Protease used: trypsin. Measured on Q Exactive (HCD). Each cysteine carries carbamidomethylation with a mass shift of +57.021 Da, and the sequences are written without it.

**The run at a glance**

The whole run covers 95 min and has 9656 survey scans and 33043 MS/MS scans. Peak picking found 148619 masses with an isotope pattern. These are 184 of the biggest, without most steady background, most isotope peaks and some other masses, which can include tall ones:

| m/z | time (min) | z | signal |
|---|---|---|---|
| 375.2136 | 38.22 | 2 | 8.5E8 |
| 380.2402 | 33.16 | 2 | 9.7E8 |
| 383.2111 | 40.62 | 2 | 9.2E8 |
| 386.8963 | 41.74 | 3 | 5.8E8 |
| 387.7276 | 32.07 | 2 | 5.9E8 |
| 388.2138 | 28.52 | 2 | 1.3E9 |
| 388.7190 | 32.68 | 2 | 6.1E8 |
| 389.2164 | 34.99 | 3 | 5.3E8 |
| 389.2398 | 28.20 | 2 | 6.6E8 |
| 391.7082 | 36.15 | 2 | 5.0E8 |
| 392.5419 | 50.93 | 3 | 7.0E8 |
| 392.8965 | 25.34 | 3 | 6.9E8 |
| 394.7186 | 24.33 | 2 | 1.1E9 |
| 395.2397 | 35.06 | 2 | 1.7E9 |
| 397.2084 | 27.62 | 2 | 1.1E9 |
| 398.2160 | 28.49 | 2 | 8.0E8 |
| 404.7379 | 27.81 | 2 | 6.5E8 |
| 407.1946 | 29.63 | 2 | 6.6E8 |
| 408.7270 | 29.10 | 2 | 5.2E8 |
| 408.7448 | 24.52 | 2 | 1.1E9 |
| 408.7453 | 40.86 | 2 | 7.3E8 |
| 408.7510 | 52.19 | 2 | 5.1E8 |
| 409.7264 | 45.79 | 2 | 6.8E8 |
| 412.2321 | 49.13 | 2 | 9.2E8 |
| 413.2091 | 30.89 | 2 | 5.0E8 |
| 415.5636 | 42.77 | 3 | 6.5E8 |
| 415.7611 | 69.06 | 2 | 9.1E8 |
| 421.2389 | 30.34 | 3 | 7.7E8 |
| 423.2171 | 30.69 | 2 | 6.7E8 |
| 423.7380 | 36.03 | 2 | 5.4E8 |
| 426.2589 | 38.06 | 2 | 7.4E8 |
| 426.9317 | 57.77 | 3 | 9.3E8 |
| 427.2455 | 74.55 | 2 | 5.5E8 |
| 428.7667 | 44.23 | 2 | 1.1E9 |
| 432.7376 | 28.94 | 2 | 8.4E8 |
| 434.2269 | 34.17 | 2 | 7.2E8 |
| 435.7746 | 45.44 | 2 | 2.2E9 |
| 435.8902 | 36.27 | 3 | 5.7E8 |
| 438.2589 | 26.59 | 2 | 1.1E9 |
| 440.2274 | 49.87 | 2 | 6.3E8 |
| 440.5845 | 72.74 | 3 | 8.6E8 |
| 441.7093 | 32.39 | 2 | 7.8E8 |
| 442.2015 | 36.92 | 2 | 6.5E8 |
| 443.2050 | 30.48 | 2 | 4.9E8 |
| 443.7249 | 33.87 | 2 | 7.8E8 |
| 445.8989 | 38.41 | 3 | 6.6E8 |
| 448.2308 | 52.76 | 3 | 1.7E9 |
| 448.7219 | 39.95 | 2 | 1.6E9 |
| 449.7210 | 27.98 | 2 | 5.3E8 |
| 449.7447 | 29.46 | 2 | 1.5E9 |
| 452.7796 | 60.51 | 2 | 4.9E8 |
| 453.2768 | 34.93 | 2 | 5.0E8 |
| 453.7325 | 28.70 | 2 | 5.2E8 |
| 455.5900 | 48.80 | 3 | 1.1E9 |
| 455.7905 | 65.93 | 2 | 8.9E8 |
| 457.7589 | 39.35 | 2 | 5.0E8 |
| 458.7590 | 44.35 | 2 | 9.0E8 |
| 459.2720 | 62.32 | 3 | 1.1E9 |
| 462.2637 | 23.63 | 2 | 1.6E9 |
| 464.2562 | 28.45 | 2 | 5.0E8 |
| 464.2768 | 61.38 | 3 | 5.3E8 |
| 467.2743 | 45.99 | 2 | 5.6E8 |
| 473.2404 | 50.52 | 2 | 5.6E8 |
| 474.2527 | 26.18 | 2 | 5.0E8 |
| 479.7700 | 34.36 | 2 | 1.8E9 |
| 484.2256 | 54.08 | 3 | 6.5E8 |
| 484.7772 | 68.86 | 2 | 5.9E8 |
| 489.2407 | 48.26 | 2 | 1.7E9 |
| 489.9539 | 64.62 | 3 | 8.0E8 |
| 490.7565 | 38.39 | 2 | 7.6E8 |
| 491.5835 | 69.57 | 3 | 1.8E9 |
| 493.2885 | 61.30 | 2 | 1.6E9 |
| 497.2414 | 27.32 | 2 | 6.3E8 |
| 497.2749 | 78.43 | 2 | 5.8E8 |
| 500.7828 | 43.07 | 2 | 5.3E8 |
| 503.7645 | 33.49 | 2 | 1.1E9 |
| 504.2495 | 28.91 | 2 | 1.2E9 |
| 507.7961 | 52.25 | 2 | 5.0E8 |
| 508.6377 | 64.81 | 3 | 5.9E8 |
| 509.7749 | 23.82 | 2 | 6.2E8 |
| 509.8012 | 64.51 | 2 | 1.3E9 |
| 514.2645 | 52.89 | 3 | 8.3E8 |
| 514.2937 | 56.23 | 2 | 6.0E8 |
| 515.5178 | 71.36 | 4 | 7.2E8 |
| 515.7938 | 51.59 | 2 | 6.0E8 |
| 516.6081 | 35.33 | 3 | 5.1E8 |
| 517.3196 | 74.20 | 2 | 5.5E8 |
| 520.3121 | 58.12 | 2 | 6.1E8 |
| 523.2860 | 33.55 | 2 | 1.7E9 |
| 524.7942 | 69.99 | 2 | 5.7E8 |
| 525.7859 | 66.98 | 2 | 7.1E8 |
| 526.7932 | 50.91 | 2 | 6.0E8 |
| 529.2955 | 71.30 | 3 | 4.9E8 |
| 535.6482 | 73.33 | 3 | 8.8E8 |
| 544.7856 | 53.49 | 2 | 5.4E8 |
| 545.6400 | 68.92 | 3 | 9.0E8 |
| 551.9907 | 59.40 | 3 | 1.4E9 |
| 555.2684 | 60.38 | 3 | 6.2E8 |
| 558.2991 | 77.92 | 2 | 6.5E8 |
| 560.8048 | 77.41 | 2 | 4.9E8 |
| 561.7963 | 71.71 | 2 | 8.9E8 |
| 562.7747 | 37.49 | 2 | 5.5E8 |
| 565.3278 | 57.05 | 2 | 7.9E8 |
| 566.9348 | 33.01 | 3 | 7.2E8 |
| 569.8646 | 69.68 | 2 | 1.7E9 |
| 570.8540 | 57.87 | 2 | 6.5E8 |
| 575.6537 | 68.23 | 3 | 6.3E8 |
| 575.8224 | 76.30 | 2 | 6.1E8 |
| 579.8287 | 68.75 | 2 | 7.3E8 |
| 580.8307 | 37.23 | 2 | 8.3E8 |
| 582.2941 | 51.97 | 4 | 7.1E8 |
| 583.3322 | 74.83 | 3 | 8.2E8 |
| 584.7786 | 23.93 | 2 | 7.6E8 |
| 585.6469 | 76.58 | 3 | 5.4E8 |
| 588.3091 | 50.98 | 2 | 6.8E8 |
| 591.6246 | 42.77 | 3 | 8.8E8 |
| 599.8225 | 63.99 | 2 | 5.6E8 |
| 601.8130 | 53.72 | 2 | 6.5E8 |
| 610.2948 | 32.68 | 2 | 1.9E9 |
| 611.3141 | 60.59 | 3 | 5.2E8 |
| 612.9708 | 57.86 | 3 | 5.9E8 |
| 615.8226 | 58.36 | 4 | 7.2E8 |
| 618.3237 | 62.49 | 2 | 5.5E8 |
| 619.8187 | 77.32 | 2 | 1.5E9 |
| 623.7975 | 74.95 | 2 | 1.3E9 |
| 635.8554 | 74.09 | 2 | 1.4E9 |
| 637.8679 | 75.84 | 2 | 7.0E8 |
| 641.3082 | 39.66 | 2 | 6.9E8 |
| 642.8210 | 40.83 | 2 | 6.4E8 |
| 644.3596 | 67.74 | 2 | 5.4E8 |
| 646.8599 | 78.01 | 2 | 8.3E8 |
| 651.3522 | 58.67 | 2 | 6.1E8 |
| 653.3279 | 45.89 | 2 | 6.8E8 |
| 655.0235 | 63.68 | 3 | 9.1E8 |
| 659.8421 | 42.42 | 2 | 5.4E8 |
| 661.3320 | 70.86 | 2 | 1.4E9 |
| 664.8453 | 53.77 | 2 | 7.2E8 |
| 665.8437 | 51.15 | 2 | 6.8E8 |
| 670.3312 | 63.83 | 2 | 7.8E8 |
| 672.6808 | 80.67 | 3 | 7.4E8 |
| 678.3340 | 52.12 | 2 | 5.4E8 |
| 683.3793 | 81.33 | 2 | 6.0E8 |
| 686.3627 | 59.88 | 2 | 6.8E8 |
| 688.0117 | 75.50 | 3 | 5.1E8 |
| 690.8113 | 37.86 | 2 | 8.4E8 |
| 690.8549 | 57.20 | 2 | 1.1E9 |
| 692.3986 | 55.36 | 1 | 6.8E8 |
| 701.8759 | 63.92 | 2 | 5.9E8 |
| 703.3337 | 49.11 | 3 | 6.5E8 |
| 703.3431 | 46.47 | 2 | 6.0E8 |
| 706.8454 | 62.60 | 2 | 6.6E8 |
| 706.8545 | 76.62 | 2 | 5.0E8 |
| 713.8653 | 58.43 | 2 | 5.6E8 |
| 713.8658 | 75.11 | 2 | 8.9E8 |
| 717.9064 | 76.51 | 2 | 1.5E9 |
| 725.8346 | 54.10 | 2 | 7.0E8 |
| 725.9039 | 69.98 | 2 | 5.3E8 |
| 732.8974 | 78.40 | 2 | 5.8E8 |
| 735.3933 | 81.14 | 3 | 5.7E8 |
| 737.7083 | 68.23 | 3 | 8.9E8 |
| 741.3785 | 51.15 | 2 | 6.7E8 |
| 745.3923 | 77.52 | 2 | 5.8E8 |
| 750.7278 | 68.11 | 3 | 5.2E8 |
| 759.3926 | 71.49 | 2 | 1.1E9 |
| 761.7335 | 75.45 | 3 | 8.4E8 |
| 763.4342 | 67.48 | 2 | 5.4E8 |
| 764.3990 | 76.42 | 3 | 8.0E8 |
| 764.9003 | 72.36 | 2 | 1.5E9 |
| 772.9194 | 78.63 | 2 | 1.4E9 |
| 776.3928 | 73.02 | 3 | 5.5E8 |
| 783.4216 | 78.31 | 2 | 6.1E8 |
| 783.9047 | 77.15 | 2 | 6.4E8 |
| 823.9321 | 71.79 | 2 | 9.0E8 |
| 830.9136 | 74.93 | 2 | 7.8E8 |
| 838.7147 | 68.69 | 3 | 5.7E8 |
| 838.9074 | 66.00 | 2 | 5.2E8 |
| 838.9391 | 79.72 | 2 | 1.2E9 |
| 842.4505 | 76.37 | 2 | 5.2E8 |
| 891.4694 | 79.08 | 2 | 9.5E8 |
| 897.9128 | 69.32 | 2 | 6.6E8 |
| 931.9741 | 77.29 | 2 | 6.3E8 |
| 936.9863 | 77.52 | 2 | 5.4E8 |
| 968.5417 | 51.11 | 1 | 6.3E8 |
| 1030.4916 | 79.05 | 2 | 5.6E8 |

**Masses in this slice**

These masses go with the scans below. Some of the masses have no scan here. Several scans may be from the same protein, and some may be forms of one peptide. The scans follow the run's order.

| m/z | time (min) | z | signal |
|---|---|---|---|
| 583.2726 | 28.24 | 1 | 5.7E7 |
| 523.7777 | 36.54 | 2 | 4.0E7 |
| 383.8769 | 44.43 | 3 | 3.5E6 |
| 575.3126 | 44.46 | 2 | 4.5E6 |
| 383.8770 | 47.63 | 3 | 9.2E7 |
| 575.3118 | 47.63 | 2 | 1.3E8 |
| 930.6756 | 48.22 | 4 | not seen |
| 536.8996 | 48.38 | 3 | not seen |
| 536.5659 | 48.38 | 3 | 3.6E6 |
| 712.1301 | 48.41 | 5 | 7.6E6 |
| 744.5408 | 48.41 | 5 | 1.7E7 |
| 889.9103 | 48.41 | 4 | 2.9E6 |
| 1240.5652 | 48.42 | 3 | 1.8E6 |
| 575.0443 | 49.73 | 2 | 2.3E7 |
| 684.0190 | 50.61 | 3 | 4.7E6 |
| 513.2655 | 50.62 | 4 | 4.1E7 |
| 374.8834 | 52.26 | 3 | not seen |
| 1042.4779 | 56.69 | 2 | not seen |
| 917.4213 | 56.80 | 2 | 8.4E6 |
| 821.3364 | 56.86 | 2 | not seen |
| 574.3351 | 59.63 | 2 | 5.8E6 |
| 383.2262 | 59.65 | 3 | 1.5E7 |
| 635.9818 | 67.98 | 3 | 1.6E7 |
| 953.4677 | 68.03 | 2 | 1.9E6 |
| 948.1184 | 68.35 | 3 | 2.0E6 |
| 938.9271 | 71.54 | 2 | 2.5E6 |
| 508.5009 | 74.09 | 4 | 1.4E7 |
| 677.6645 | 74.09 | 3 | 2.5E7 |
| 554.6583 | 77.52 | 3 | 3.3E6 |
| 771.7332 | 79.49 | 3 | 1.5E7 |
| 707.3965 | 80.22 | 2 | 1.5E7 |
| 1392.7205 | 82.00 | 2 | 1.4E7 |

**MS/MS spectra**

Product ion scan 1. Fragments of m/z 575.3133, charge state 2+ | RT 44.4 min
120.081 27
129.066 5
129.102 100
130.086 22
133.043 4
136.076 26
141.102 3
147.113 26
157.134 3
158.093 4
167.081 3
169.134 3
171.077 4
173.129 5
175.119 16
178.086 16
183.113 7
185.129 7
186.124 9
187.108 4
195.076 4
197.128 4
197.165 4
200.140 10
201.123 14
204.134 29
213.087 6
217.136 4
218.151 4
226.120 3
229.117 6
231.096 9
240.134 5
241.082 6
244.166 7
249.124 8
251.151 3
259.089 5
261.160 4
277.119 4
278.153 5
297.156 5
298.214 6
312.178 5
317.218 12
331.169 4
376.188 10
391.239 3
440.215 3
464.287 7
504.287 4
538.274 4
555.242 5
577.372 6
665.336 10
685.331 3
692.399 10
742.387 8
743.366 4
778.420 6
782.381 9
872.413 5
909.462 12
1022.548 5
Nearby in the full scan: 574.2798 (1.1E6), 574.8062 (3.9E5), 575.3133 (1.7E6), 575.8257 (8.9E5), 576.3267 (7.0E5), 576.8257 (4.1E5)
Matched peaks: 147.113 = y1 +K | 204.134 = y2 +G | 317.218 = y3 +L | 464.287 = y4 +F | 577.372 = y5 +L | 692.399 = y6 +D | 129.102 = y1-H2O | 130.086 = y1-NH3 | 186.124 = y2-H2O | 187.108 = y2-NH3 | 241.082 = b2-H2O | 440.215 = b4-H2O | 555.242 = b5-H2O | 231.096 = a2 | 376.188 = int DLF | 120.081 = immonium F
Top hit: EEAKDLFLGK
How sure: near certain

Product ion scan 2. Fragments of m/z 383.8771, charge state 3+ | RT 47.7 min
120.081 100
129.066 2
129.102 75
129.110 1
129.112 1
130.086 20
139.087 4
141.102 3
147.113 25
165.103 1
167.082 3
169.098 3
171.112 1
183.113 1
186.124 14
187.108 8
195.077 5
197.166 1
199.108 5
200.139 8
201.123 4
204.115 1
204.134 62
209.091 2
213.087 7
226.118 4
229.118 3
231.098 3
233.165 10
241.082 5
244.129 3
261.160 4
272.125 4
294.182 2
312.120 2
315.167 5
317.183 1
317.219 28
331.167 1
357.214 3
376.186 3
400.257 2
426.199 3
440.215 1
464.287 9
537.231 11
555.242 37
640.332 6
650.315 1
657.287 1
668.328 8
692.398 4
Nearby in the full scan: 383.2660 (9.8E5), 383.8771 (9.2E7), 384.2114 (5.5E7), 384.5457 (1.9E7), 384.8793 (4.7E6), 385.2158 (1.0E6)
The same neutral mass as scan 1, in a different charge state, but 3 min later. Shared peaks include scan 1's y1, y2, y3, y4 and y6.
Matched peaks: 147.113 = y1 +K | 204.134 = y2 +G | 317.219 = y3 +L | 464.287 = y4 +F | 692.398 = y6 +DL | 129.102 = y1-H2O | 130.086 = y1-NH3 | 186.124 = y2-H2O | 187.108 = y2-NH3 | 241.082 = b2-H2O | 312.120 = b3-H2O | 440.215 = b4-H2O | 555.242 = b5-H2O | 668.328 = b6-H2O | 231.098 = a2 | 171.112 = int LG | 200.139 = int AK | 201.123 = int DL-CO | 229.118 = int DL | 233.165 = int LF-CO | 244.129 = int KD | 261.160 = int LF | 315.167 = int AKD | 357.214 = int KDL | 376.186 = int DLF | 120.081 = immonium F
Top hit: EEAKDLFLGK
How sure: near certain

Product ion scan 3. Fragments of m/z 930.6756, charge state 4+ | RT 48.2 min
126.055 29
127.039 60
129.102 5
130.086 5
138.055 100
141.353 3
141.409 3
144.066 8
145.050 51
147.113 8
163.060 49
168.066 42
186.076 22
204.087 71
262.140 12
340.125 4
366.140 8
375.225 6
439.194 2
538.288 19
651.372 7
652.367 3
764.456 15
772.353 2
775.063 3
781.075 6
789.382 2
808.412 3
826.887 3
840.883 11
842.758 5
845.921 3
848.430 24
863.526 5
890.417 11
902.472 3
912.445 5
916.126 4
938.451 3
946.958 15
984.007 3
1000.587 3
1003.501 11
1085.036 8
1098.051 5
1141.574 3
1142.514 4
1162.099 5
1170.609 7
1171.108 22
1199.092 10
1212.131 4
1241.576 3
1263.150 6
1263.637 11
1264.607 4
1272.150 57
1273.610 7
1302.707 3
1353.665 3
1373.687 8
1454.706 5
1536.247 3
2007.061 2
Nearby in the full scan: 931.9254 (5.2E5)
Matched peaks: 147.113 = y1 +K | 262.140 = y2 +D | 375.225 = y3 +L | 538.288 = y4 +Y | 651.372 = y5 +I | 764.456 = y6 +L | 863.526 = y7 +V | 1000.587 = y8 +H | 1302.707 = y11 +STN | 340.125 = b3 +SDH | 439.194 = b4 +V | 129.102 = y1-H2O | 130.086 = y1-NH3 | 138.055 = HexNAc fragment oxonium | 144.066 = HexNAc fragment oxonium | 168.066 = HexNAc-2H2O oxonium | 186.076 = HexNAc-H2O oxonium | 204.087 = HexNAc oxonium | 366.140 = HexHexNAc oxonium | 848.430 = Y1³⁺ | 916.126 = Y2³⁺ | 1170.609 = Y0²⁺ | 1272.150 = Y1²⁺ | 1373.687 = Y2²⁺ | 1454.706 = Y3²⁺ | 1171.108 = Y0²⁺+i
Top hit: SDHVN[Glycan:HexNAc2Hex6]RTEVSTNHVLIYLDK selected as M+1
How sure: very likely

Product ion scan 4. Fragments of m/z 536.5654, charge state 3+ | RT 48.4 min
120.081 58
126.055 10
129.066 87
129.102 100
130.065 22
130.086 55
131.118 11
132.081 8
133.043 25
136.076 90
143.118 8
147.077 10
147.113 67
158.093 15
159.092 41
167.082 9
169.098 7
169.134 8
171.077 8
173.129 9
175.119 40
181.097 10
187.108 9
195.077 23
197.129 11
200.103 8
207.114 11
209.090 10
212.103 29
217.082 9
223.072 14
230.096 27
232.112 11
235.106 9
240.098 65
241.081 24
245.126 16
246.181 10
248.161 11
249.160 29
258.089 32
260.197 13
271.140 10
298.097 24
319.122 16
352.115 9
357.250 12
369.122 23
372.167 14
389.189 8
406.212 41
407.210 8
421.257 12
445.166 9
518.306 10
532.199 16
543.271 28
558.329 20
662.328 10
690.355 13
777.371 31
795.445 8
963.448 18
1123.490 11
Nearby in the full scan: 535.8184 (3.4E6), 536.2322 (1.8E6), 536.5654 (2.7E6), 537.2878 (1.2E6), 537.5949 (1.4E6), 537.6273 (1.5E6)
Matched peaks: 147.113 = y1 +K | 246.181 = y2 +V | 406.212 = y3 +C | 543.271 = y4 +H | 777.371 = y6 +SF | 389.189 = y6²⁺ | 963.448 = y7 +W | 1123.490 = y8 +C | 129.102 = y1-H2O | 130.086 = y1-NH3 | 240.098 = b2-H2O | 241.081 = b2-NH3 | 372.167 = int SFH | 445.166 = int FHC | 532.199 = int SFHC | 120.081 = immonium F | 133.043 = immonium C(cam) | 159.092 = immonium W
Top hit: EQEPCWSFHCVK selected as M+1
How sure: near certain

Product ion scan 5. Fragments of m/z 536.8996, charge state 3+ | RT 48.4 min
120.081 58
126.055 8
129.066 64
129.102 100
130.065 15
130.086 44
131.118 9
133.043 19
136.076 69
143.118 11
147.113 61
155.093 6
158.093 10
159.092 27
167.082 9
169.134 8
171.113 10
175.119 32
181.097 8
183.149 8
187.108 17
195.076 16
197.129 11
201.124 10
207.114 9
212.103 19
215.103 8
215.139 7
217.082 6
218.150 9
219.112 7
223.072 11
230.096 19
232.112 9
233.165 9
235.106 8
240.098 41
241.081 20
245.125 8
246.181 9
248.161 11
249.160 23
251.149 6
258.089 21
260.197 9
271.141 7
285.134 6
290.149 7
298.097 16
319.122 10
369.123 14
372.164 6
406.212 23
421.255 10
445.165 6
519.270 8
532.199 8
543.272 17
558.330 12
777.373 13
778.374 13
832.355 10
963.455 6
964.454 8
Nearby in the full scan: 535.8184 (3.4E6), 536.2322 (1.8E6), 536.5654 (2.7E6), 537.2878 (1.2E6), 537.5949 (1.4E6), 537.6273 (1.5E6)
Matched peaks: 147.113 = y1 +K | 246.181 = y2 +V | 406.212 = y3 +C | 543.272 = y4 +H | 777.373 = y6 +SF | 963.455 = y7 +W | 129.102 = y1-H2O | 130.086 = y1-NH3 | 240.098 = b2-H2O | 241.081 = b2-NH3 | 372.164 = int SFH | 445.165 = int FHC | 532.199 = int SFHC | 120.081 = immonium F | 133.043 = immonium C(cam) | 159.092 = immonium W | 778.374 = y6+i | 964.454 = y7+i
Top hit: EQEPCWSFHCVK selected as M+2
How sure: near certain

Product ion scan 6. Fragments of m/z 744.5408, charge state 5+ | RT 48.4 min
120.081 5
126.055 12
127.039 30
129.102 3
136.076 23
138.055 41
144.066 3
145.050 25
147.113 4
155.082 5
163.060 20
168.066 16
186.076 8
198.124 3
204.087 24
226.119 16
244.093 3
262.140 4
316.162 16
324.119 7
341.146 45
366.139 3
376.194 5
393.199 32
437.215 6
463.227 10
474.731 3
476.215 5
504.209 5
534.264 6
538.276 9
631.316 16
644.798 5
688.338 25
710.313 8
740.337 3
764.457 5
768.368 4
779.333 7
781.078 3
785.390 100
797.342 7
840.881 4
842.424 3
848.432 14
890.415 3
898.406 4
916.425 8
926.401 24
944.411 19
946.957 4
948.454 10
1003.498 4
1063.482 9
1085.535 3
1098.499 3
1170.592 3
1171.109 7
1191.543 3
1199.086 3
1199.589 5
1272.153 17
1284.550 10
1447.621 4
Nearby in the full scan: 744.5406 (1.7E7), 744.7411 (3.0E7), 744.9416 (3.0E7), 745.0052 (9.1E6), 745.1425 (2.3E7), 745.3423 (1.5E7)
Matched peaks: no assignments
Top hit: not identified

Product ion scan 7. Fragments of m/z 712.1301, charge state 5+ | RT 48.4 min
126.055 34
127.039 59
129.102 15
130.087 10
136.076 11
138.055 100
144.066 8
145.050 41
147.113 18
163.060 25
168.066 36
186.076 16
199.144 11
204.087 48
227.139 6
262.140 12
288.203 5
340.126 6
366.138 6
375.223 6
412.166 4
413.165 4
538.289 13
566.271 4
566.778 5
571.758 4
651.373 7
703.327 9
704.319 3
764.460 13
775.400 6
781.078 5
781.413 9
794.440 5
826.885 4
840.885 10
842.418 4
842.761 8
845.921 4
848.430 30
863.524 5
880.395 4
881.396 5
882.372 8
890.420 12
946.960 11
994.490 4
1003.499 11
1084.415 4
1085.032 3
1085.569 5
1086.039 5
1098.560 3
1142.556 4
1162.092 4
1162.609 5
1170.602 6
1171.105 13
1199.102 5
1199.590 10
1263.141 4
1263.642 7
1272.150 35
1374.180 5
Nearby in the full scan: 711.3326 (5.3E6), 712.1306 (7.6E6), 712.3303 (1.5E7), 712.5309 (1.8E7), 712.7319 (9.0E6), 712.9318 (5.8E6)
Matched peaks: 147.113 = y1 +K | 262.140 = y2 +D | 375.223 = y3 +L | 538.289 = y4 +Y | 651.373 = y5 +I | 764.460 = y6 +L | 863.524 = y7 +V | 340.126 = b3 +SDH | 129.102 = y1-H2O | 130.087 = y1-NH3 | 138.055 = HexNAc fragment oxonium | 144.066 = HexNAc fragment oxonium | 168.066 = HexNAc-2H2O oxonium | 186.076 = HexNAc-H2O oxonium | 204.087 = HexNAc oxonium | 366.138 = HexHexNAc oxonium | 848.430 = Y1³⁺ | 1170.602 = Y0²⁺ | 1272.150 = Y1²⁺ | 136.076 = immonium Y | 1171.105 = Y0²⁺+i
Top hit: SDHVN[Glycan:HexNAc2Hex5]RTEVSTNHVLIYLDK
How sure: very likely

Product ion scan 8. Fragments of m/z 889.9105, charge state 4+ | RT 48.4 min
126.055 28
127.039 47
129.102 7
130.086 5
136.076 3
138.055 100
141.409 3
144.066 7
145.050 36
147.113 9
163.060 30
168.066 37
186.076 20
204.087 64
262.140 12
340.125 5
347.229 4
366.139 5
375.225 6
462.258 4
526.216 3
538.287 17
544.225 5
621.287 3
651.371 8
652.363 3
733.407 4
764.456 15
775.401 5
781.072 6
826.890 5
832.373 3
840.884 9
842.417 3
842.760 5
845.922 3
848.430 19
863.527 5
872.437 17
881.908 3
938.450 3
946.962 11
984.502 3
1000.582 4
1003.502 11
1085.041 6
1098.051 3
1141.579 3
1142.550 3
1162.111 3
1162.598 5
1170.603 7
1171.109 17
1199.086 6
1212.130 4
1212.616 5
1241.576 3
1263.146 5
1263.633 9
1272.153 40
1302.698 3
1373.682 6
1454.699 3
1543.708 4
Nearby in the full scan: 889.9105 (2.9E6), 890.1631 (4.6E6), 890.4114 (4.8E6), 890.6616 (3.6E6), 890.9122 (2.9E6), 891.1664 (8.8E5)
Matched peaks: 147.113 = y1 +K | 262.140 = y2 +D | 375.225 = y3 +L | 538.287 = y4 +Y | 651.371 = y5 +I | 764.456 = y6 +L | 863.527 = y7 +V | 1000.582 = y8 +H | 1302.698 = y11 +STN | 340.125 = b3 +SDH | 129.102 = y1-H2O | 130.086 = y1-NH3 | 138.055 = HexNAc fragment oxonium | 144.066 = HexNAc fragment oxonium | 168.066 = HexNAc-2H2O oxonium | 186.076 = HexNAc-H2O oxonium | 204.087 = HexNAc oxonium | 366.139 = HexHexNAc oxonium | 848.430 = Y1³⁺ | 1170.603 = Y0²⁺ | 1373.682 = Y2²⁺ | 1454.699 = Y3²⁺ | 136.076 = immonium Y | 1171.109 = Y0²⁺+i
Top hit: SDHVN[Glycan:HexNAc2Hex5]RTEVSTNHVLIYLDK
How sure: very likely

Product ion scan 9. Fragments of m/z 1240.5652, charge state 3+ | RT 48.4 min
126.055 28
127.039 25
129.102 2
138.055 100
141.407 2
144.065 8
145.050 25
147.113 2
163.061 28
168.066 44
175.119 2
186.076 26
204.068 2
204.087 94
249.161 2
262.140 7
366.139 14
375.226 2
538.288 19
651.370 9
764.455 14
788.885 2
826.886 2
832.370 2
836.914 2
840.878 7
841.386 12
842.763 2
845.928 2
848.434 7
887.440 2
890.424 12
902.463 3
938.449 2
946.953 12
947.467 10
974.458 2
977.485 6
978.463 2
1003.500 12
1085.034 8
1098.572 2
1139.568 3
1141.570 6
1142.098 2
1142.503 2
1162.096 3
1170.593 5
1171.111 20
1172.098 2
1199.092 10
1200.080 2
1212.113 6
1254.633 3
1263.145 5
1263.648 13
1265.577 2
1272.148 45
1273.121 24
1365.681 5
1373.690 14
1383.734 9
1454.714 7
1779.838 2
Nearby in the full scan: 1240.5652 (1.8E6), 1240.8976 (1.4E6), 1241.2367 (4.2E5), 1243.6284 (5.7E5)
Matched peaks: 147.113 = y1 +K | 262.140 = y2 +D | 375.226 = y3 +L | 538.288 = y4 +Y | 651.370 = y5 +I | 764.455 = y6 +L | 788.885 = b14²⁺ | 129.102 = y1-H2O | 836.914 = b15-NH3²⁺ | 138.055 = HexNAc fragment oxonium | 144.065 = HexNAc fragment oxonium | 168.066 = HexNAc-2H2O oxonium | 186.076 = HexNAc-H2O oxonium | 204.087 = HexNAc oxonium | 366.139 = HexHexNAc oxonium | 848.434 = Y1³⁺ | 1170.593 = Y0²⁺ | 1272.148 = Y1²⁺ | 1373.690 = Y2²⁺ | 1454.714 = Y3²⁺
Top hit: SDHVN[Glycan:HexNAc2Hex6]RTEVSTNHVLIYLDK selected as M+1
How sure: very likely

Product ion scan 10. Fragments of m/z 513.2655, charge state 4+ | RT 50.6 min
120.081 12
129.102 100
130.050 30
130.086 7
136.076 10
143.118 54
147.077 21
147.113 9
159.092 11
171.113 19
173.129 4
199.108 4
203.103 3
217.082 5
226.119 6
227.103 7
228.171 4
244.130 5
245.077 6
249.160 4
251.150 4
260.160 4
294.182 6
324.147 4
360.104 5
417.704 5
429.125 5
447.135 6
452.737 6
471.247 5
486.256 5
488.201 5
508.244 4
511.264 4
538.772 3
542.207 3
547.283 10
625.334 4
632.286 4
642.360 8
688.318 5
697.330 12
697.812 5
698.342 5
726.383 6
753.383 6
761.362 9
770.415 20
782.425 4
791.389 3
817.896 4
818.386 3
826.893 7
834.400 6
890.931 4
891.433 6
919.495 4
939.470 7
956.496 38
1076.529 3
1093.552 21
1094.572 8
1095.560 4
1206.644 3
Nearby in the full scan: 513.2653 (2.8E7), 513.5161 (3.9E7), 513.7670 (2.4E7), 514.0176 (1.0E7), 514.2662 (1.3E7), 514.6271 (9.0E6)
Matched peaks: 147.077 = y1 +Q | 260.160 = y2 +I | 486.256 = y4 +PE | 642.360 = y5 +R | 770.415 = y6 +Q | 956.496 = y7 +W | 1093.552 = y8 +H | 547.283 = y8²⁺ | 1206.644 = y9 +I | 826.893 = y13²⁺ | 890.931 = y14²⁺ +K | 171.113 = b2 +VA | 130.050 = y1-NH3 | 625.334 = y5-NH3 | 753.383 = y6-NH3 | 939.470 = b9-H2O | 1076.529 = b10-H2O | 538.772 = b10-H2O²⁺ | 143.118 = a2 | 199.108 = int PE-CO | 217.082 = int DE-CO | 227.103 = int PE | 228.171 = int VK | 244.130 = int KD | 245.077 = int DE | 251.150 = int IH | 324.147 = int HW | 360.104 = int DED | 447.135 = int DEDS | 471.247 = int WQR | 488.201 = int KDED | 511.264 = int QRPE | 159.092 = immonium W | 891.433 = y14²⁺+i
Top hit: VAVKDEDSIHWQRPEIQ
How sure: near certain

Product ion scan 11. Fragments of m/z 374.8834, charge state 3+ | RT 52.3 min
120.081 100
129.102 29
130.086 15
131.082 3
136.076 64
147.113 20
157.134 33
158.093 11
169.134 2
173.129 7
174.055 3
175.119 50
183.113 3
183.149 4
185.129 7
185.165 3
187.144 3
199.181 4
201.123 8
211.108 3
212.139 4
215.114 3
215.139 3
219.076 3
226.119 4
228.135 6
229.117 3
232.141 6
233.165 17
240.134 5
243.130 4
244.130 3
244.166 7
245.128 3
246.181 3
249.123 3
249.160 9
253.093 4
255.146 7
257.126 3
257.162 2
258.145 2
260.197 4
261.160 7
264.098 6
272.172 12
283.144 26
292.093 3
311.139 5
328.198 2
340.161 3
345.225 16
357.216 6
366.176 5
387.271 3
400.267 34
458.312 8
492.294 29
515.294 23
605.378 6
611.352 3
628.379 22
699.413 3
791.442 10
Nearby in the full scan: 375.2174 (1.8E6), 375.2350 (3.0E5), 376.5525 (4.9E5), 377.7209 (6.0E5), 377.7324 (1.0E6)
Matched peaks: 175.119 = y1 +R | 272.172 = y2 +P | 400.267 = y3 +K | 515.294 = y4 +N[Deamidated] | 628.379 = y5 +I | 791.442 = y6 +Y | 185.129 = b2 +AL | 158.093 = y1-NH3 | 255.146 = y2-NH3 | 611.352 = y5-NH3 | 157.134 = a2 | 201.123 = int IN[Deamidated]-CO | 229.117 = int IN[Deamidated] | 233.165 = int LF-CO | 244.130 = int N[Deamidated]K | 261.160 = int LF | 283.144 = int FY-CO | 311.139 = int FY | 357.216 = int IN[Deamidated]K | 120.081 = immonium F | 136.076 = immonium Y
Top hit: ALFYIN[Deamidated]KPR
How sure: near certain

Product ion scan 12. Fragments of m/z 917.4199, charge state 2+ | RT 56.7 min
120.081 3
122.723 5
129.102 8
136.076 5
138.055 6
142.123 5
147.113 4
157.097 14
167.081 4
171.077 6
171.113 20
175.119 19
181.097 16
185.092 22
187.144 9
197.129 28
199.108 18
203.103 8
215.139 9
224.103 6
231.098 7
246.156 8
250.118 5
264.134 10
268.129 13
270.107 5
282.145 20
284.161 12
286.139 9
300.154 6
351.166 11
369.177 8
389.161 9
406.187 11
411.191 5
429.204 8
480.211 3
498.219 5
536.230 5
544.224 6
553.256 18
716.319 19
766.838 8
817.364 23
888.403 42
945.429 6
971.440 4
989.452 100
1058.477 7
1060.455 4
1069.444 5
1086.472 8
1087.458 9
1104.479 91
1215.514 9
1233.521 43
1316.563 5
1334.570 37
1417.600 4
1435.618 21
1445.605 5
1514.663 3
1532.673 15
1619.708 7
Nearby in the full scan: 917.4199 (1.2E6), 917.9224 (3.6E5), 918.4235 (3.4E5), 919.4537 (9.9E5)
Matched peaks: 175.119 = y1 +R | 246.156 = y2 +A | 406.187 = y3 +C | 553.256 = y4 +F | 716.319 = y5 +Y | 817.364 = y6 +T | 888.403 = y7 +A | 989.452 = y8 +T | 1104.479 = y9 +D | 1233.521 = y10 +E | 1334.570 = y11 +T | 1435.618 = y12 +T | 1532.673 = y13 +P | 766.838 = y13²⁺ | 1619.708 = y14 +S | 215.139 = b2 +IT | 389.161 = y3-NH3 | 536.230 = y4-NH3 | 971.440 = y8-H2O | 1086.472 = y9-H2O | 1087.458 = y9-NH3 | 1215.514 = y10-H2O | 1316.563 = y11-H2O | 1417.600 = y12-H2O | 1514.663 = y13-H2O | 197.129 = b2-H2O | 284.161 = b3-H2O | 187.144 = a2 | 157.097 = int SP-CO | 167.081 = int SP-H2O | 171.113 = int PT-CO | 181.097 = int PT-H2O | 185.092 = int SP | 199.108 = int PT | 203.103 = int TT | 231.098 = int TE | 268.129 = int TSP-H2O | 282.145 = int PTT-H2O | 286.139 = int TSP | 300.154 = int PTT | 544.224 = int PTTED | 120.081 = immonium F | 136.076 = immonium Y
Top hit: ITSPTTEDTATYFCAR
How sure: near certain

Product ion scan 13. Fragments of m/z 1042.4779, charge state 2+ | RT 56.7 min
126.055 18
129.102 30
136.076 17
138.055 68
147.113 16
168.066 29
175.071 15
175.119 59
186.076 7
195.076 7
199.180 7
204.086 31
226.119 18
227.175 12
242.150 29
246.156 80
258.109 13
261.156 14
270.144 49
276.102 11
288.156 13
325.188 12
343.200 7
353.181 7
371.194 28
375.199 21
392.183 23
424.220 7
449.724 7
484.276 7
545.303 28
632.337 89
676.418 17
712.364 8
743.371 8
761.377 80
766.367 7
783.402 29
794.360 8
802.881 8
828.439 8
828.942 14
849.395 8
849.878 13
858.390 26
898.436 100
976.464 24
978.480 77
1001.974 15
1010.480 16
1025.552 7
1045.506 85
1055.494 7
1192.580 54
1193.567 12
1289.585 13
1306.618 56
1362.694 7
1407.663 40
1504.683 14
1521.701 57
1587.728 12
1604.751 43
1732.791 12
Matched peaks: 175.119 = y1 +R | 246.156 = y2 +A | 375.199 = y3 +E | 545.303 = y5 +GL | 632.337 = y6 +S | 761.377 = y7 +E | 898.436 = y8 +H | 1045.506 = y9 +F | 1192.580 = y10 +F | 1306.618 = y11 +N | 1407.663 = y12 +T | 1521.701 = y13 +N | 175.071 = b2 +SS | 288.156 = b3 +I | 743.371 = y7-H2O | 1289.585 = y11-NH3 | 1504.683 = y13-NH3 | 1604.751 = y14-CH4SO | 270.144 = b3-H2O | 1010.480 = parent-CH4SO²⁺ | 242.150 = int IQ | 276.102 = int QM[Oxidation] | 371.194 = int GLEA
Top hit: SSIQM[Oxidation]NTNFFHESGLEAR
How sure: near certain

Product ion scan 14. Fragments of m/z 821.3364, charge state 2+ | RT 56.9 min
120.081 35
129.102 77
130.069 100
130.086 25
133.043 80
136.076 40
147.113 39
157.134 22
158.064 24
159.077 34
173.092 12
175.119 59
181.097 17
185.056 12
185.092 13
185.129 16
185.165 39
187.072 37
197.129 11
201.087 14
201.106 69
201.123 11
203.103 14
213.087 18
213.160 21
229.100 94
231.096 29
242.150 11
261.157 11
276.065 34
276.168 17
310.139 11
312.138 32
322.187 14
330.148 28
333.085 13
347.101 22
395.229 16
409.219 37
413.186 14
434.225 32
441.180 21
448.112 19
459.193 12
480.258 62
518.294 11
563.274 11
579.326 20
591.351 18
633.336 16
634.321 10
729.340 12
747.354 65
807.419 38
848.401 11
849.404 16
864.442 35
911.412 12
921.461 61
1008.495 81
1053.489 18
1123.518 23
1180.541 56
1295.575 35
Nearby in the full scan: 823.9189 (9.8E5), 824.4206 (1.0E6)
Matched peaks: 175.119 = y1 +R | 322.187 = y2 +F | 409.219 = y3 +S | 480.258 = y4 +A | 579.326 = y5 +V | 807.419 = y7 +PM | 864.442 = y8 +G | 921.461 = y9 +G | 1008.495 = y10 +S | 1123.518 = y11 +D | 1180.541 = y12 +G | 1295.575 = y13 +D | 187.072 = b2 +DA | 347.101 = b3 +C | 159.077 = a2 | 333.085 = int CDG | 448.112 = int CDGD | 120.081 = immonium F | 133.043 = immonium C(cam)
Top hit: DACDGDSGGPMVASFR
How sure: near certain

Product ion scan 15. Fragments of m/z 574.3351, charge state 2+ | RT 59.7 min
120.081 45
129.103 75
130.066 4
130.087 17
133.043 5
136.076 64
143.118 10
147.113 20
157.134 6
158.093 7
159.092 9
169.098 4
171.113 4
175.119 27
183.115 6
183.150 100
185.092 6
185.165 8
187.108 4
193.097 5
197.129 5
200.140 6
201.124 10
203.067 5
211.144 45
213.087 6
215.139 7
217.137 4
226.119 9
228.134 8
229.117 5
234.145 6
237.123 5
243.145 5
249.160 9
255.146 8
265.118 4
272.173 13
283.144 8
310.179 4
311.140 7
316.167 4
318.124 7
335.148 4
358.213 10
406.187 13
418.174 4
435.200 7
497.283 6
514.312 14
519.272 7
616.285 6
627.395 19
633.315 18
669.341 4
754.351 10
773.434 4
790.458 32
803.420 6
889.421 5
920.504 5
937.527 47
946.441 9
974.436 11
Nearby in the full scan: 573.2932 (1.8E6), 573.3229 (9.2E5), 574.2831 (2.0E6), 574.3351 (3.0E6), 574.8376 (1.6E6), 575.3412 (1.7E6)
Matched peaks: 175.119 = y1 +R | 272.173 = y2 +P | 514.312 = y4 +NK | 627.395 = y5 +I | 790.458 = y6 +Y | 937.527 = y7 +F | 211.144 = b2 +[Delta:H(2)C(2)]-AL | 358.213 = b3 +F | 158.093 = y1-NH3 | 255.146 = y2-NH3 | 497.283 = y4-NH3 | 773.434 = y6-NH3 | 920.504 = y7-NH3 | 183.150 = a2 | 200.140 = int IN-CO | 228.134 = int IN | 243.145 = int NK | 283.144 = int FY-CO | 311.140 = int FY | 120.081 = immonium F | 136.076 = immonium Y
Top hit: [Delta:H(2)C(2)]-ALFYINKPR
How sure: very likely

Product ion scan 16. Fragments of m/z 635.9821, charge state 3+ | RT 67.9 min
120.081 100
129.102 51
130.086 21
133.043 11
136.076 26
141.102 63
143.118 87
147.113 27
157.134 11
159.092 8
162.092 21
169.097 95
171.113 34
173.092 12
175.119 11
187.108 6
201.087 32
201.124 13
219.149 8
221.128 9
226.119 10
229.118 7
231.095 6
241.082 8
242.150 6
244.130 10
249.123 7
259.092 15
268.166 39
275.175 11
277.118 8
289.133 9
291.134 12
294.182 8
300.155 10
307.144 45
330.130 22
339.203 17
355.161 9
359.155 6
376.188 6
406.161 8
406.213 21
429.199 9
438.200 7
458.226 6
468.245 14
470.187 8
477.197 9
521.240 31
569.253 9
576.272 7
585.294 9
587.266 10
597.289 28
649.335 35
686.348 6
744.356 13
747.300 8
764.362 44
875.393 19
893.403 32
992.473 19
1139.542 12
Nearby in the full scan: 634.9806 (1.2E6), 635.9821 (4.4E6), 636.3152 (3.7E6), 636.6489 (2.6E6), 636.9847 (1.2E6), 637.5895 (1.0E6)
Matched peaks: 147.113 = y1 +K | 307.144 = y2 +C | 406.213 = y3 +V | 521.240 = y4 +D | 649.335 = y5 +K | 764.362 = y6 +D | 893.403 = y7 +E | 992.473 = y8 +V | 1139.542 = y9 +F | 171.113 = b2 +GL | 268.166 = b3 +P | 339.203 = b4 +A | 129.102 = y1-H2O | 130.086 = y1-NH3 | 289.133 = y2-H2O | 875.393 = y7-H2O | 438.200 = y7-H2O²⁺ | 143.118 = a2 | 141.102 = int PA-CO | 169.097 = int PA | 173.092 = int AE-CO | 201.087 = int AE | 201.124 = int VE-CO | 229.118 = int VE | 241.082 = int EE-H2O | 242.150 = int AVA | 244.130 = int DK | 249.123 = int EF-CO | 259.092 = int EE | 277.118 = int EF | 300.155 = int VAE | 330.130 = int AEE | 359.155 = int DKD | 376.188 = int EFV | 406.161 = int EEF | 429.199 = int VAEE | 458.226 = int DKDV | 468.245 = int PAVAE | 477.197 = int AEEF | 597.289 = int PAVAEE | 120.081 = immonium F | 133.043 = immonium C(cam)
Top hit: GLPAVAEEFVEDKDVCK
How sure: near certain

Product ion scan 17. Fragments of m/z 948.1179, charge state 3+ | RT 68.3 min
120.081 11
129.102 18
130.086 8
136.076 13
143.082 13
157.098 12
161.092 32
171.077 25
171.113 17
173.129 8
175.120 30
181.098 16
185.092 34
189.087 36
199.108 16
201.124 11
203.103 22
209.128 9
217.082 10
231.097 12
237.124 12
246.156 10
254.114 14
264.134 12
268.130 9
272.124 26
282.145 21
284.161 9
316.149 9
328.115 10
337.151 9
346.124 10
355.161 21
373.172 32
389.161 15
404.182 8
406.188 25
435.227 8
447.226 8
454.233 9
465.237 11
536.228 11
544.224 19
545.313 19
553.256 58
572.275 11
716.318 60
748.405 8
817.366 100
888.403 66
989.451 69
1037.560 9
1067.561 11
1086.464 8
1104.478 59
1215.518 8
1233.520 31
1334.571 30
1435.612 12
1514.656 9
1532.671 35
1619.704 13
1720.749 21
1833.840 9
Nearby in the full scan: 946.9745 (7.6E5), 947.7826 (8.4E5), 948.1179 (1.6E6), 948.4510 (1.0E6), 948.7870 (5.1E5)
Matched peaks: 175.120 = y1 +R | 246.156 = y2 +A | 406.188 = y3 +C | 553.256 = y4 +F | 716.318 = y5 +Y | 817.366 = y6 +T | 888.403 = y7 +A | 989.451 = y8 +T | 1104.478 = y9 +D | 189.087 = b2 +ST | 389.161 = y3-NH3 | 536.228 = y4-NH3 | 1086.464 = y9-H2O | 544.224 = y9-NH3²⁺ | 171.077 = b2-H2O | 161.092 = a2 | 143.082 = int AA | 173.129 = int SL-CO | 201.124 = int SL | 217.082 = int N[Deamidated]T | 316.149 = int SLN[Deamidated] | 120.081 = immonium F | 136.076 = immonium Y
Top hit: STSLN[Deamidated]TVTLQM[Oxidation]TSLTAADTATYFCAR selected as M+1
How sure: likely
Also possible: STSLNTVTLQ[Deamidated]M[Oxidation]TSLTAADTATYFCAR selected as M+1 [long shot]; STSLNTVTLQM[Oxidation]TSLTAADTATYFCAR selected as M+2 [long shot]

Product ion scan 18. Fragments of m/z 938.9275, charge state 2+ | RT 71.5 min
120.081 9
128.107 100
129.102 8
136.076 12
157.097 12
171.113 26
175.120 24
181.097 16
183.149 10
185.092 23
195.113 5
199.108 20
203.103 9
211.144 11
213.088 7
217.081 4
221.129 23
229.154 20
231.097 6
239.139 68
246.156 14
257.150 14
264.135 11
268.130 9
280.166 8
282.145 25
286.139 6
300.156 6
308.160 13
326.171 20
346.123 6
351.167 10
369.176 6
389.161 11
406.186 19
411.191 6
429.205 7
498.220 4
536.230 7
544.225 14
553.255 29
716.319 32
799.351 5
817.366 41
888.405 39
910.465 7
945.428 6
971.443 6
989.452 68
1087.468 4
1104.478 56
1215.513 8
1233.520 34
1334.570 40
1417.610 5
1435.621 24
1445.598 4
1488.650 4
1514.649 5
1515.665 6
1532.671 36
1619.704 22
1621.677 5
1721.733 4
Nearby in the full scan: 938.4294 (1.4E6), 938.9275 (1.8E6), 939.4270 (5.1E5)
Compared with scan 12, this peptide measures about 43.02 Da heavier. Shared peaks include scan 12's y5, y6, y9, y10, y11, y12, y13 and y14.
Matched peaks: 175.120 = y1 +R | 246.156 = y2 +A | 406.186 = y3 +C | 553.255 = y4 +F | 716.319 = y5 +Y | 817.366 = y6 +T | 1104.478 = y9 +DTA | 1233.520 = y10 +E | 1334.570 = y11 +T | 1435.621 = y12 +T | 1532.671 = y13 +P | 1619.704 = y14 +S | 157.097 = b1 +[Carbamyl]-I | 989.452 = b9 | 389.161 = y3-NH3 | 536.230 = y4-NH3 | 799.351 = y6-H2O | 544.225 = y9-NH3²⁺ | 1215.513 = y10-H2O | 1417.610 = y12-H2O | 1514.649 = y13-H2O | 129.102 = a1 | 171.113 = int PT-CO | 181.097 = int PT-H2O | 185.092 = int SP | 199.108 = int PT | 203.103 = int TT | 213.088 = int TE-H2O | 217.081 = int DT | 231.097 = int TE | 268.130 = int TSP-H2O | 282.145 = int PTT-H2O | 286.139 = int TSP | 300.156 = int PTT | 346.123 = int TED | 120.081 = immonium F | 136.076 = immonium Y | 1515.665 = y13-H2O+i
Top hit: [Carbamyl]-ITSPTTEDTATYFCAR
How sure: very likely

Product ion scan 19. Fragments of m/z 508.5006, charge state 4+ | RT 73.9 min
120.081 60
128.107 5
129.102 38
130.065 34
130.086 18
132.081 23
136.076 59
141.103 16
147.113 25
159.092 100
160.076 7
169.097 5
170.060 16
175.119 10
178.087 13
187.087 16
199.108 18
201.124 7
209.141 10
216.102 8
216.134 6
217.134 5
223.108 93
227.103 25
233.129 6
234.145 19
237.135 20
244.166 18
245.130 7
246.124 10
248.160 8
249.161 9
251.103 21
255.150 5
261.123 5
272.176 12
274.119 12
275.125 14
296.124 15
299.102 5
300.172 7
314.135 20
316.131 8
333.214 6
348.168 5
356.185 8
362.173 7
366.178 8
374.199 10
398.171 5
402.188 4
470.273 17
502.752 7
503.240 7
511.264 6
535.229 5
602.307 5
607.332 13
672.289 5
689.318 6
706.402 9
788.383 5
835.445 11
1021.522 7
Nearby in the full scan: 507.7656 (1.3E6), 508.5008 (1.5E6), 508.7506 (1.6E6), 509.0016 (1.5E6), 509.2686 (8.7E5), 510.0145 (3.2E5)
Matched peaks: 147.113 = y1 +K | 234.145 = y2 +S | 333.214 = y3 +V | 470.273 = y4 +H | 607.332 = y5 +H | 706.402 = y6 +V | 835.445 = y7 +E | 1021.522 = y8 +W | 511.264 = y8²⁺ | 251.103 = b2 +SY | 398.171 = b3 +F | 129.102 = y1-H2O | 130.086 = y1-NH3 | 216.134 = y2-H2O | 502.752 = y8-NH3²⁺ | 223.108 = a2 | 199.108 = int PE-CO | 209.141 = int VH-CO | 217.134 = int FP-CO | 227.103 = int PE | 237.135 = int VH | 245.130 = int FP | 246.124 = int SW-CO | 272.176 = int WL-CO | 274.119 = int SW | 275.125 = int HH | 296.124 = int PES-H2O | 300.172 = int WL | 314.135 = int PES | 316.131 = int WE | 348.168 = int EVH-H2O | 366.178 = int EVH | 503.240 = int EVHH | 120.081 = immonium F | 136.076 = immonium Y | 159.092 = immonium W
Top hit: SYFPESWLWEVHHVSK
How sure: near certain

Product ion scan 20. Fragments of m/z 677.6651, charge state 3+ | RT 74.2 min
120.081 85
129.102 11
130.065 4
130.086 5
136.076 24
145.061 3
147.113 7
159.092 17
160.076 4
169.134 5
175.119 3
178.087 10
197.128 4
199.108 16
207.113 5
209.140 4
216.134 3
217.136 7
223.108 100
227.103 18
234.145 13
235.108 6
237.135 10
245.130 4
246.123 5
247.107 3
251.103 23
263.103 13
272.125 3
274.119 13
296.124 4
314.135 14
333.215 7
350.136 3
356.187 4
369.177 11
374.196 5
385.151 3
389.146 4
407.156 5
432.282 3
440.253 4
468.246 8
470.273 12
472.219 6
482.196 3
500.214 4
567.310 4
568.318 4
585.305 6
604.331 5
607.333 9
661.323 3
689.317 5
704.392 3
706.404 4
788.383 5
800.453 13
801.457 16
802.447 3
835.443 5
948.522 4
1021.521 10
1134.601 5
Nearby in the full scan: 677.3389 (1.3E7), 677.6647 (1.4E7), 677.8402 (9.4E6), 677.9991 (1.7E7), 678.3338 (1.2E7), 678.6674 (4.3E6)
Same neutral mass as scan 19, at another charge and at about the same time. The peaks in common include that scan's y1, y2, y3, y4, y5, y6, y7 and y8.
Matched peaks: 147.113 = y1 +K | 234.145 = y2 +S | 333.215 = y3 +V | 470.273 = y4 +H | 607.333 = y5 +H | 706.404 = y6 +V | 835.443 = y7 +E | 1021.521 = y8 +W | 1134.601 = y9 +L | 251.103 = b2 +SY | 129.102 = y1-H2O | 130.086 = y1-NH3 | 216.134 = y2-H2O | 223.108 = a2 | 199.108 = int PE-CO | 209.140 = int VH-CO | 217.136 = int FP-CO | 227.103 = int PE | 237.135 = int VH | 245.130 = int FP | 246.123 = int SW-CO | 274.119 = int SW | 296.124 = int PES-H2O | 314.135 = int PES | 374.196 = int VHH | 500.214 = int PESW | 120.081 = immonium F | 136.076 = immonium Y | 159.092 = immonium W
Top hit: SYFPESWLWEVHHVSK
How sure: near certain

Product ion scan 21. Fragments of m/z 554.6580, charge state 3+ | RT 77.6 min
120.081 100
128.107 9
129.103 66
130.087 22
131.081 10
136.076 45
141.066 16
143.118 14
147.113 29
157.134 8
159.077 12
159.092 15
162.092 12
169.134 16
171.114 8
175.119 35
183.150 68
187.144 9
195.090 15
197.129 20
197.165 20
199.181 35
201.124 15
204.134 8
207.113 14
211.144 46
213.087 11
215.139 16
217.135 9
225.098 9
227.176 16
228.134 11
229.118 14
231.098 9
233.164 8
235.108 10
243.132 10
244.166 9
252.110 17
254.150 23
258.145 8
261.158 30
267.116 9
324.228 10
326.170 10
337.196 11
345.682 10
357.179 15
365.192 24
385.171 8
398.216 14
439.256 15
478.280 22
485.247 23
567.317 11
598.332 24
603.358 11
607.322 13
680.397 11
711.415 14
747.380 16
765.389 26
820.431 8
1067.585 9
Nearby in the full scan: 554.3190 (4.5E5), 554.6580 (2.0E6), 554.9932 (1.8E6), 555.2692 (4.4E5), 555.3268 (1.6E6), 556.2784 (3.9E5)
Matched peaks: 147.113 = y1 +K | 261.158 = y2 +N | 131.081 = y2²⁺ | 398.216 = y3 +H | 485.247 = y4 +S | 598.332 = y5 +L | 711.415 = y6 +I | 1067.585 = y9 +DQL | 159.077 = b2 +GT | 129.103 = y1-H2O | 130.087 = y1-NH3 | 141.066 = b2-H2O | 254.150 = b3-H2O | 244.166 = a3
Top hit: GTLPLLDQLILSHNK
How sure: near certain

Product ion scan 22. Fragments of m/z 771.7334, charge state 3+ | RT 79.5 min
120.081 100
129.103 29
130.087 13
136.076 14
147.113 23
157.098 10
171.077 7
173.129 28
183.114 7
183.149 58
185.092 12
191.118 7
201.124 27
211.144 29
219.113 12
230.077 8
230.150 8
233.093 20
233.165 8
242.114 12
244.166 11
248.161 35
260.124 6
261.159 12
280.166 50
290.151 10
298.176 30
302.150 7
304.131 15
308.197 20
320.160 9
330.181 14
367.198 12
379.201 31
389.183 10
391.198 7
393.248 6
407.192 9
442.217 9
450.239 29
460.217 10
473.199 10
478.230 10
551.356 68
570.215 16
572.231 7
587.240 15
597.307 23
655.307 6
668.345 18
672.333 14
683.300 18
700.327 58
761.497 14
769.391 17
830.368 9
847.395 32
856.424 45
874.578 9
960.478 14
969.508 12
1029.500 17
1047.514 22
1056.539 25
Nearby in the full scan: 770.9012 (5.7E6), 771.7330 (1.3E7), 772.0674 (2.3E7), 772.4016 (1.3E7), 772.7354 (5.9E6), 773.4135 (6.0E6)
Matched peaks: 147.113 = y1 +K | 248.161 = y2 +T | 379.201 = y3 +M | 450.239 = y4 +A | 597.307 = y5 +F | 668.345 = y6 +A | 769.391 = y7 +T | 856.424 = y8 +S | 969.508 = y9 +I | 1056.539 = y10 +S | 473.199 = b4 | 587.240 = b5 +N | 700.327 = b6 +I | 847.395 = b7 +F | 960.478 = b8 +L | 1047.514 = b9 +S | 129.103 = y1-H2O | 130.087 = y1-NH3 | 230.150 = y2-H2O | 290.151 = y5-H2O²⁺ | 171.077 = b3-NH3²⁺ | 570.215 = b5-NH3 | 683.300 = b6-NH3 | 830.368 = b7-NH3 | 1029.500 = b9-H2O | 330.181 = a3 | 672.333 = a6 | 157.098 = int SP-CO | 173.129 = int LS-CO | 183.114 = int LS-H2O | 183.149 = int PL-CO | 185.092 = int SP | 191.118 = int AF-CO | 201.124 = int LS | 211.144 = int PL | 219.113 = int AF | 230.077 = int DN | 233.165 = int IF-CO | 242.114 = int STA-H2O | 260.124 = int STA | 261.159 = int IF | 280.166 = int LSP-H2O | 298.176 = int LSP | 302.150 = int TAF-H2O | 304.131 = int AMT | 320.160 = int TAF | 391.198 = int TAFA | 407.192 = int STAF | 120.081 = immonium F
Top hit: KDNDNIFLSPLSISTAFAMTK
How sure: near certain

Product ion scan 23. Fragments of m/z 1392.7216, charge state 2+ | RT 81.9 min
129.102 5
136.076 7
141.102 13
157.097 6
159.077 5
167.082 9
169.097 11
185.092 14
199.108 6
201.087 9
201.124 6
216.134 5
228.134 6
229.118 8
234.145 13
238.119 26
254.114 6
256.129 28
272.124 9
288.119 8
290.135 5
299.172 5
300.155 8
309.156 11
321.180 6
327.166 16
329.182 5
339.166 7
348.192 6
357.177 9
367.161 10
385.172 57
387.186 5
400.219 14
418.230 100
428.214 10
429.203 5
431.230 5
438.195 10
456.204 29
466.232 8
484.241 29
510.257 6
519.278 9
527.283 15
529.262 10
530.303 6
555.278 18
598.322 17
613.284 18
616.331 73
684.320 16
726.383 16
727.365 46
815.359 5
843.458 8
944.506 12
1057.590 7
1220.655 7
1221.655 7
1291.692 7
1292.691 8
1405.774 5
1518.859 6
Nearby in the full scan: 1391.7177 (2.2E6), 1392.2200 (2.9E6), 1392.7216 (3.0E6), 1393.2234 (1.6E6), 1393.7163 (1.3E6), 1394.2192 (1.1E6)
Matched peaks: 234.145 = y2 +SK | 321.180 = y3 +S | 418.230 = y4 +P | 519.278 = y5 +T | 616.331 = y6 +P | 843.458 = y8 +VQ | 944.506 = y9 +T | 1057.590 = y10 +L | 1220.655 = y11 +Y | 1291.692 = y12 +A | 169.097 = b2 +AP | 256.129 = b3 +S | 327.166 = b4 +A | 555.278 = b6 +EV | 684.320 = b7 +E | 815.359 = b8 +M | 129.102 = y1-H2O | 216.134 = y2-H2O | 400.219 = y4-H2O | 598.322 = y6-H2O | 726.383 = y7-H2O | 727.365 = y7-NH3 | 238.119 = b3-H2O | 309.156 = b4-H2O | 438.195 = b5-H2O | 141.102 = a2 | 228.134 = a3 | 299.172 = a4 | 527.283 = a6 | 157.097 = int PS-CO | 159.077 = int SA | 167.082 = int PS-H2O | 185.092 = int PS | 199.108 = int PT | 201.087 = int AE | 201.124 = int TV | 229.118 = int EV | 254.114 = int PSS-H2O | 272.124 = int PSS | 288.119 = int SAE | 300.155 = int AEV | 329.182 = int TVQ | 348.192 = int LAY | 385.172 = int PSAE | 387.186 = int SAEV | 484.241 = int PSAEV | 613.284 = int PSAEVE | 136.076 = immonium Y | 1221.655 = y11+i | 1292.691 = y12+i
Top hit: APSAEVEMTSYVLLAYLTVQPTPSSK selected as M+2
How sure: near certain

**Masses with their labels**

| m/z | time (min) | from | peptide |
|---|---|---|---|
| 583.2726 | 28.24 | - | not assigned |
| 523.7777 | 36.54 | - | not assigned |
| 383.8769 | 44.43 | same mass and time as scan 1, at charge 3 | EEAKDLFLGK |
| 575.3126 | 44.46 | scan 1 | EEAKDLFLGK |
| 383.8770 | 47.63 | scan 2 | EEAKDLFLGK |
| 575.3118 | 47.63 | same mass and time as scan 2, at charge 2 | EEAKDLFLGK |
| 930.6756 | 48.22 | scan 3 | SDHVN[Glycan:HexNAc2Hex6]RTEVSTNHVLIYLDK selected as M+1 |
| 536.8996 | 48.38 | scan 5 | EQEPCWSFHCVK selected as M+2 |
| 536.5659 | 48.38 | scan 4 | EQEPCWSFHCVK selected as M+1 |
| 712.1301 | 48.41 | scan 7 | SDHVN[Glycan:HexNAc2Hex5]RTEVSTNHVLIYLDK |
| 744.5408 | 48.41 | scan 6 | not assigned |
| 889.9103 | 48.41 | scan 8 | SDHVN[Glycan:HexNAc2Hex5]RTEVSTNHVLIYLDK |
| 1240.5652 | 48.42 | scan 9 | SDHVN[Glycan:HexNAc2Hex6]RTEVSTNHVLIYLDK selected as M+1 |
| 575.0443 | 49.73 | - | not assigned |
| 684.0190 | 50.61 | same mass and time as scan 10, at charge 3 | VAVKDEDSIHWQRPEIQ |
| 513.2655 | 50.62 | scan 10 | VAVKDEDSIHWQRPEIQ |
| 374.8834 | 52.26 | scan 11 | ALFYIN[Deamidated]KPR |
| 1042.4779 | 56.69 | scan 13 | SSIQM[Oxidation]NTNFFHESGLEAR |
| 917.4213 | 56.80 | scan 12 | ITSPTTEDTATYFCAR |
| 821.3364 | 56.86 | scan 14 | DACDGDSGGPMVASFR |
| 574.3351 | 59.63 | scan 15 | [Delta:H(2)C(2)]-ALFYINKPR |
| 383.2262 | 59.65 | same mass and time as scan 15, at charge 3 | [Delta:H(2)C(2)]-ALFYINKPR |
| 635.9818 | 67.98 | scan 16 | GLPAVAEEFVEDKDVCK |
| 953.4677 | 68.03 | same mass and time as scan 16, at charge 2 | GLPAVAEEFVEDKDVCK |
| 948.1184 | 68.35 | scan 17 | STSLN[Deamidated]TVTLQM[Oxidation]TSLTAADTATYFCAR selected as M+1 (uncertain) |
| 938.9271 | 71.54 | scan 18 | [Carbamyl]-ITSPTTEDTATYFCAR |
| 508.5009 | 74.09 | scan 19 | SYFPESWLWEVHHVSK |
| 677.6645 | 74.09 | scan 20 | SYFPESWLWEVHHVSK |
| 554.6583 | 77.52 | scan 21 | GTLPLLDQLILSHNK |
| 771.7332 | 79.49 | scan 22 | KDNDNIFLSPLSISTAFAMTK |
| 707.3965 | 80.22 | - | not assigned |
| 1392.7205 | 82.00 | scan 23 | APSAEVEMTSYVLLAYLTVQPTPSSK selected as M+2 |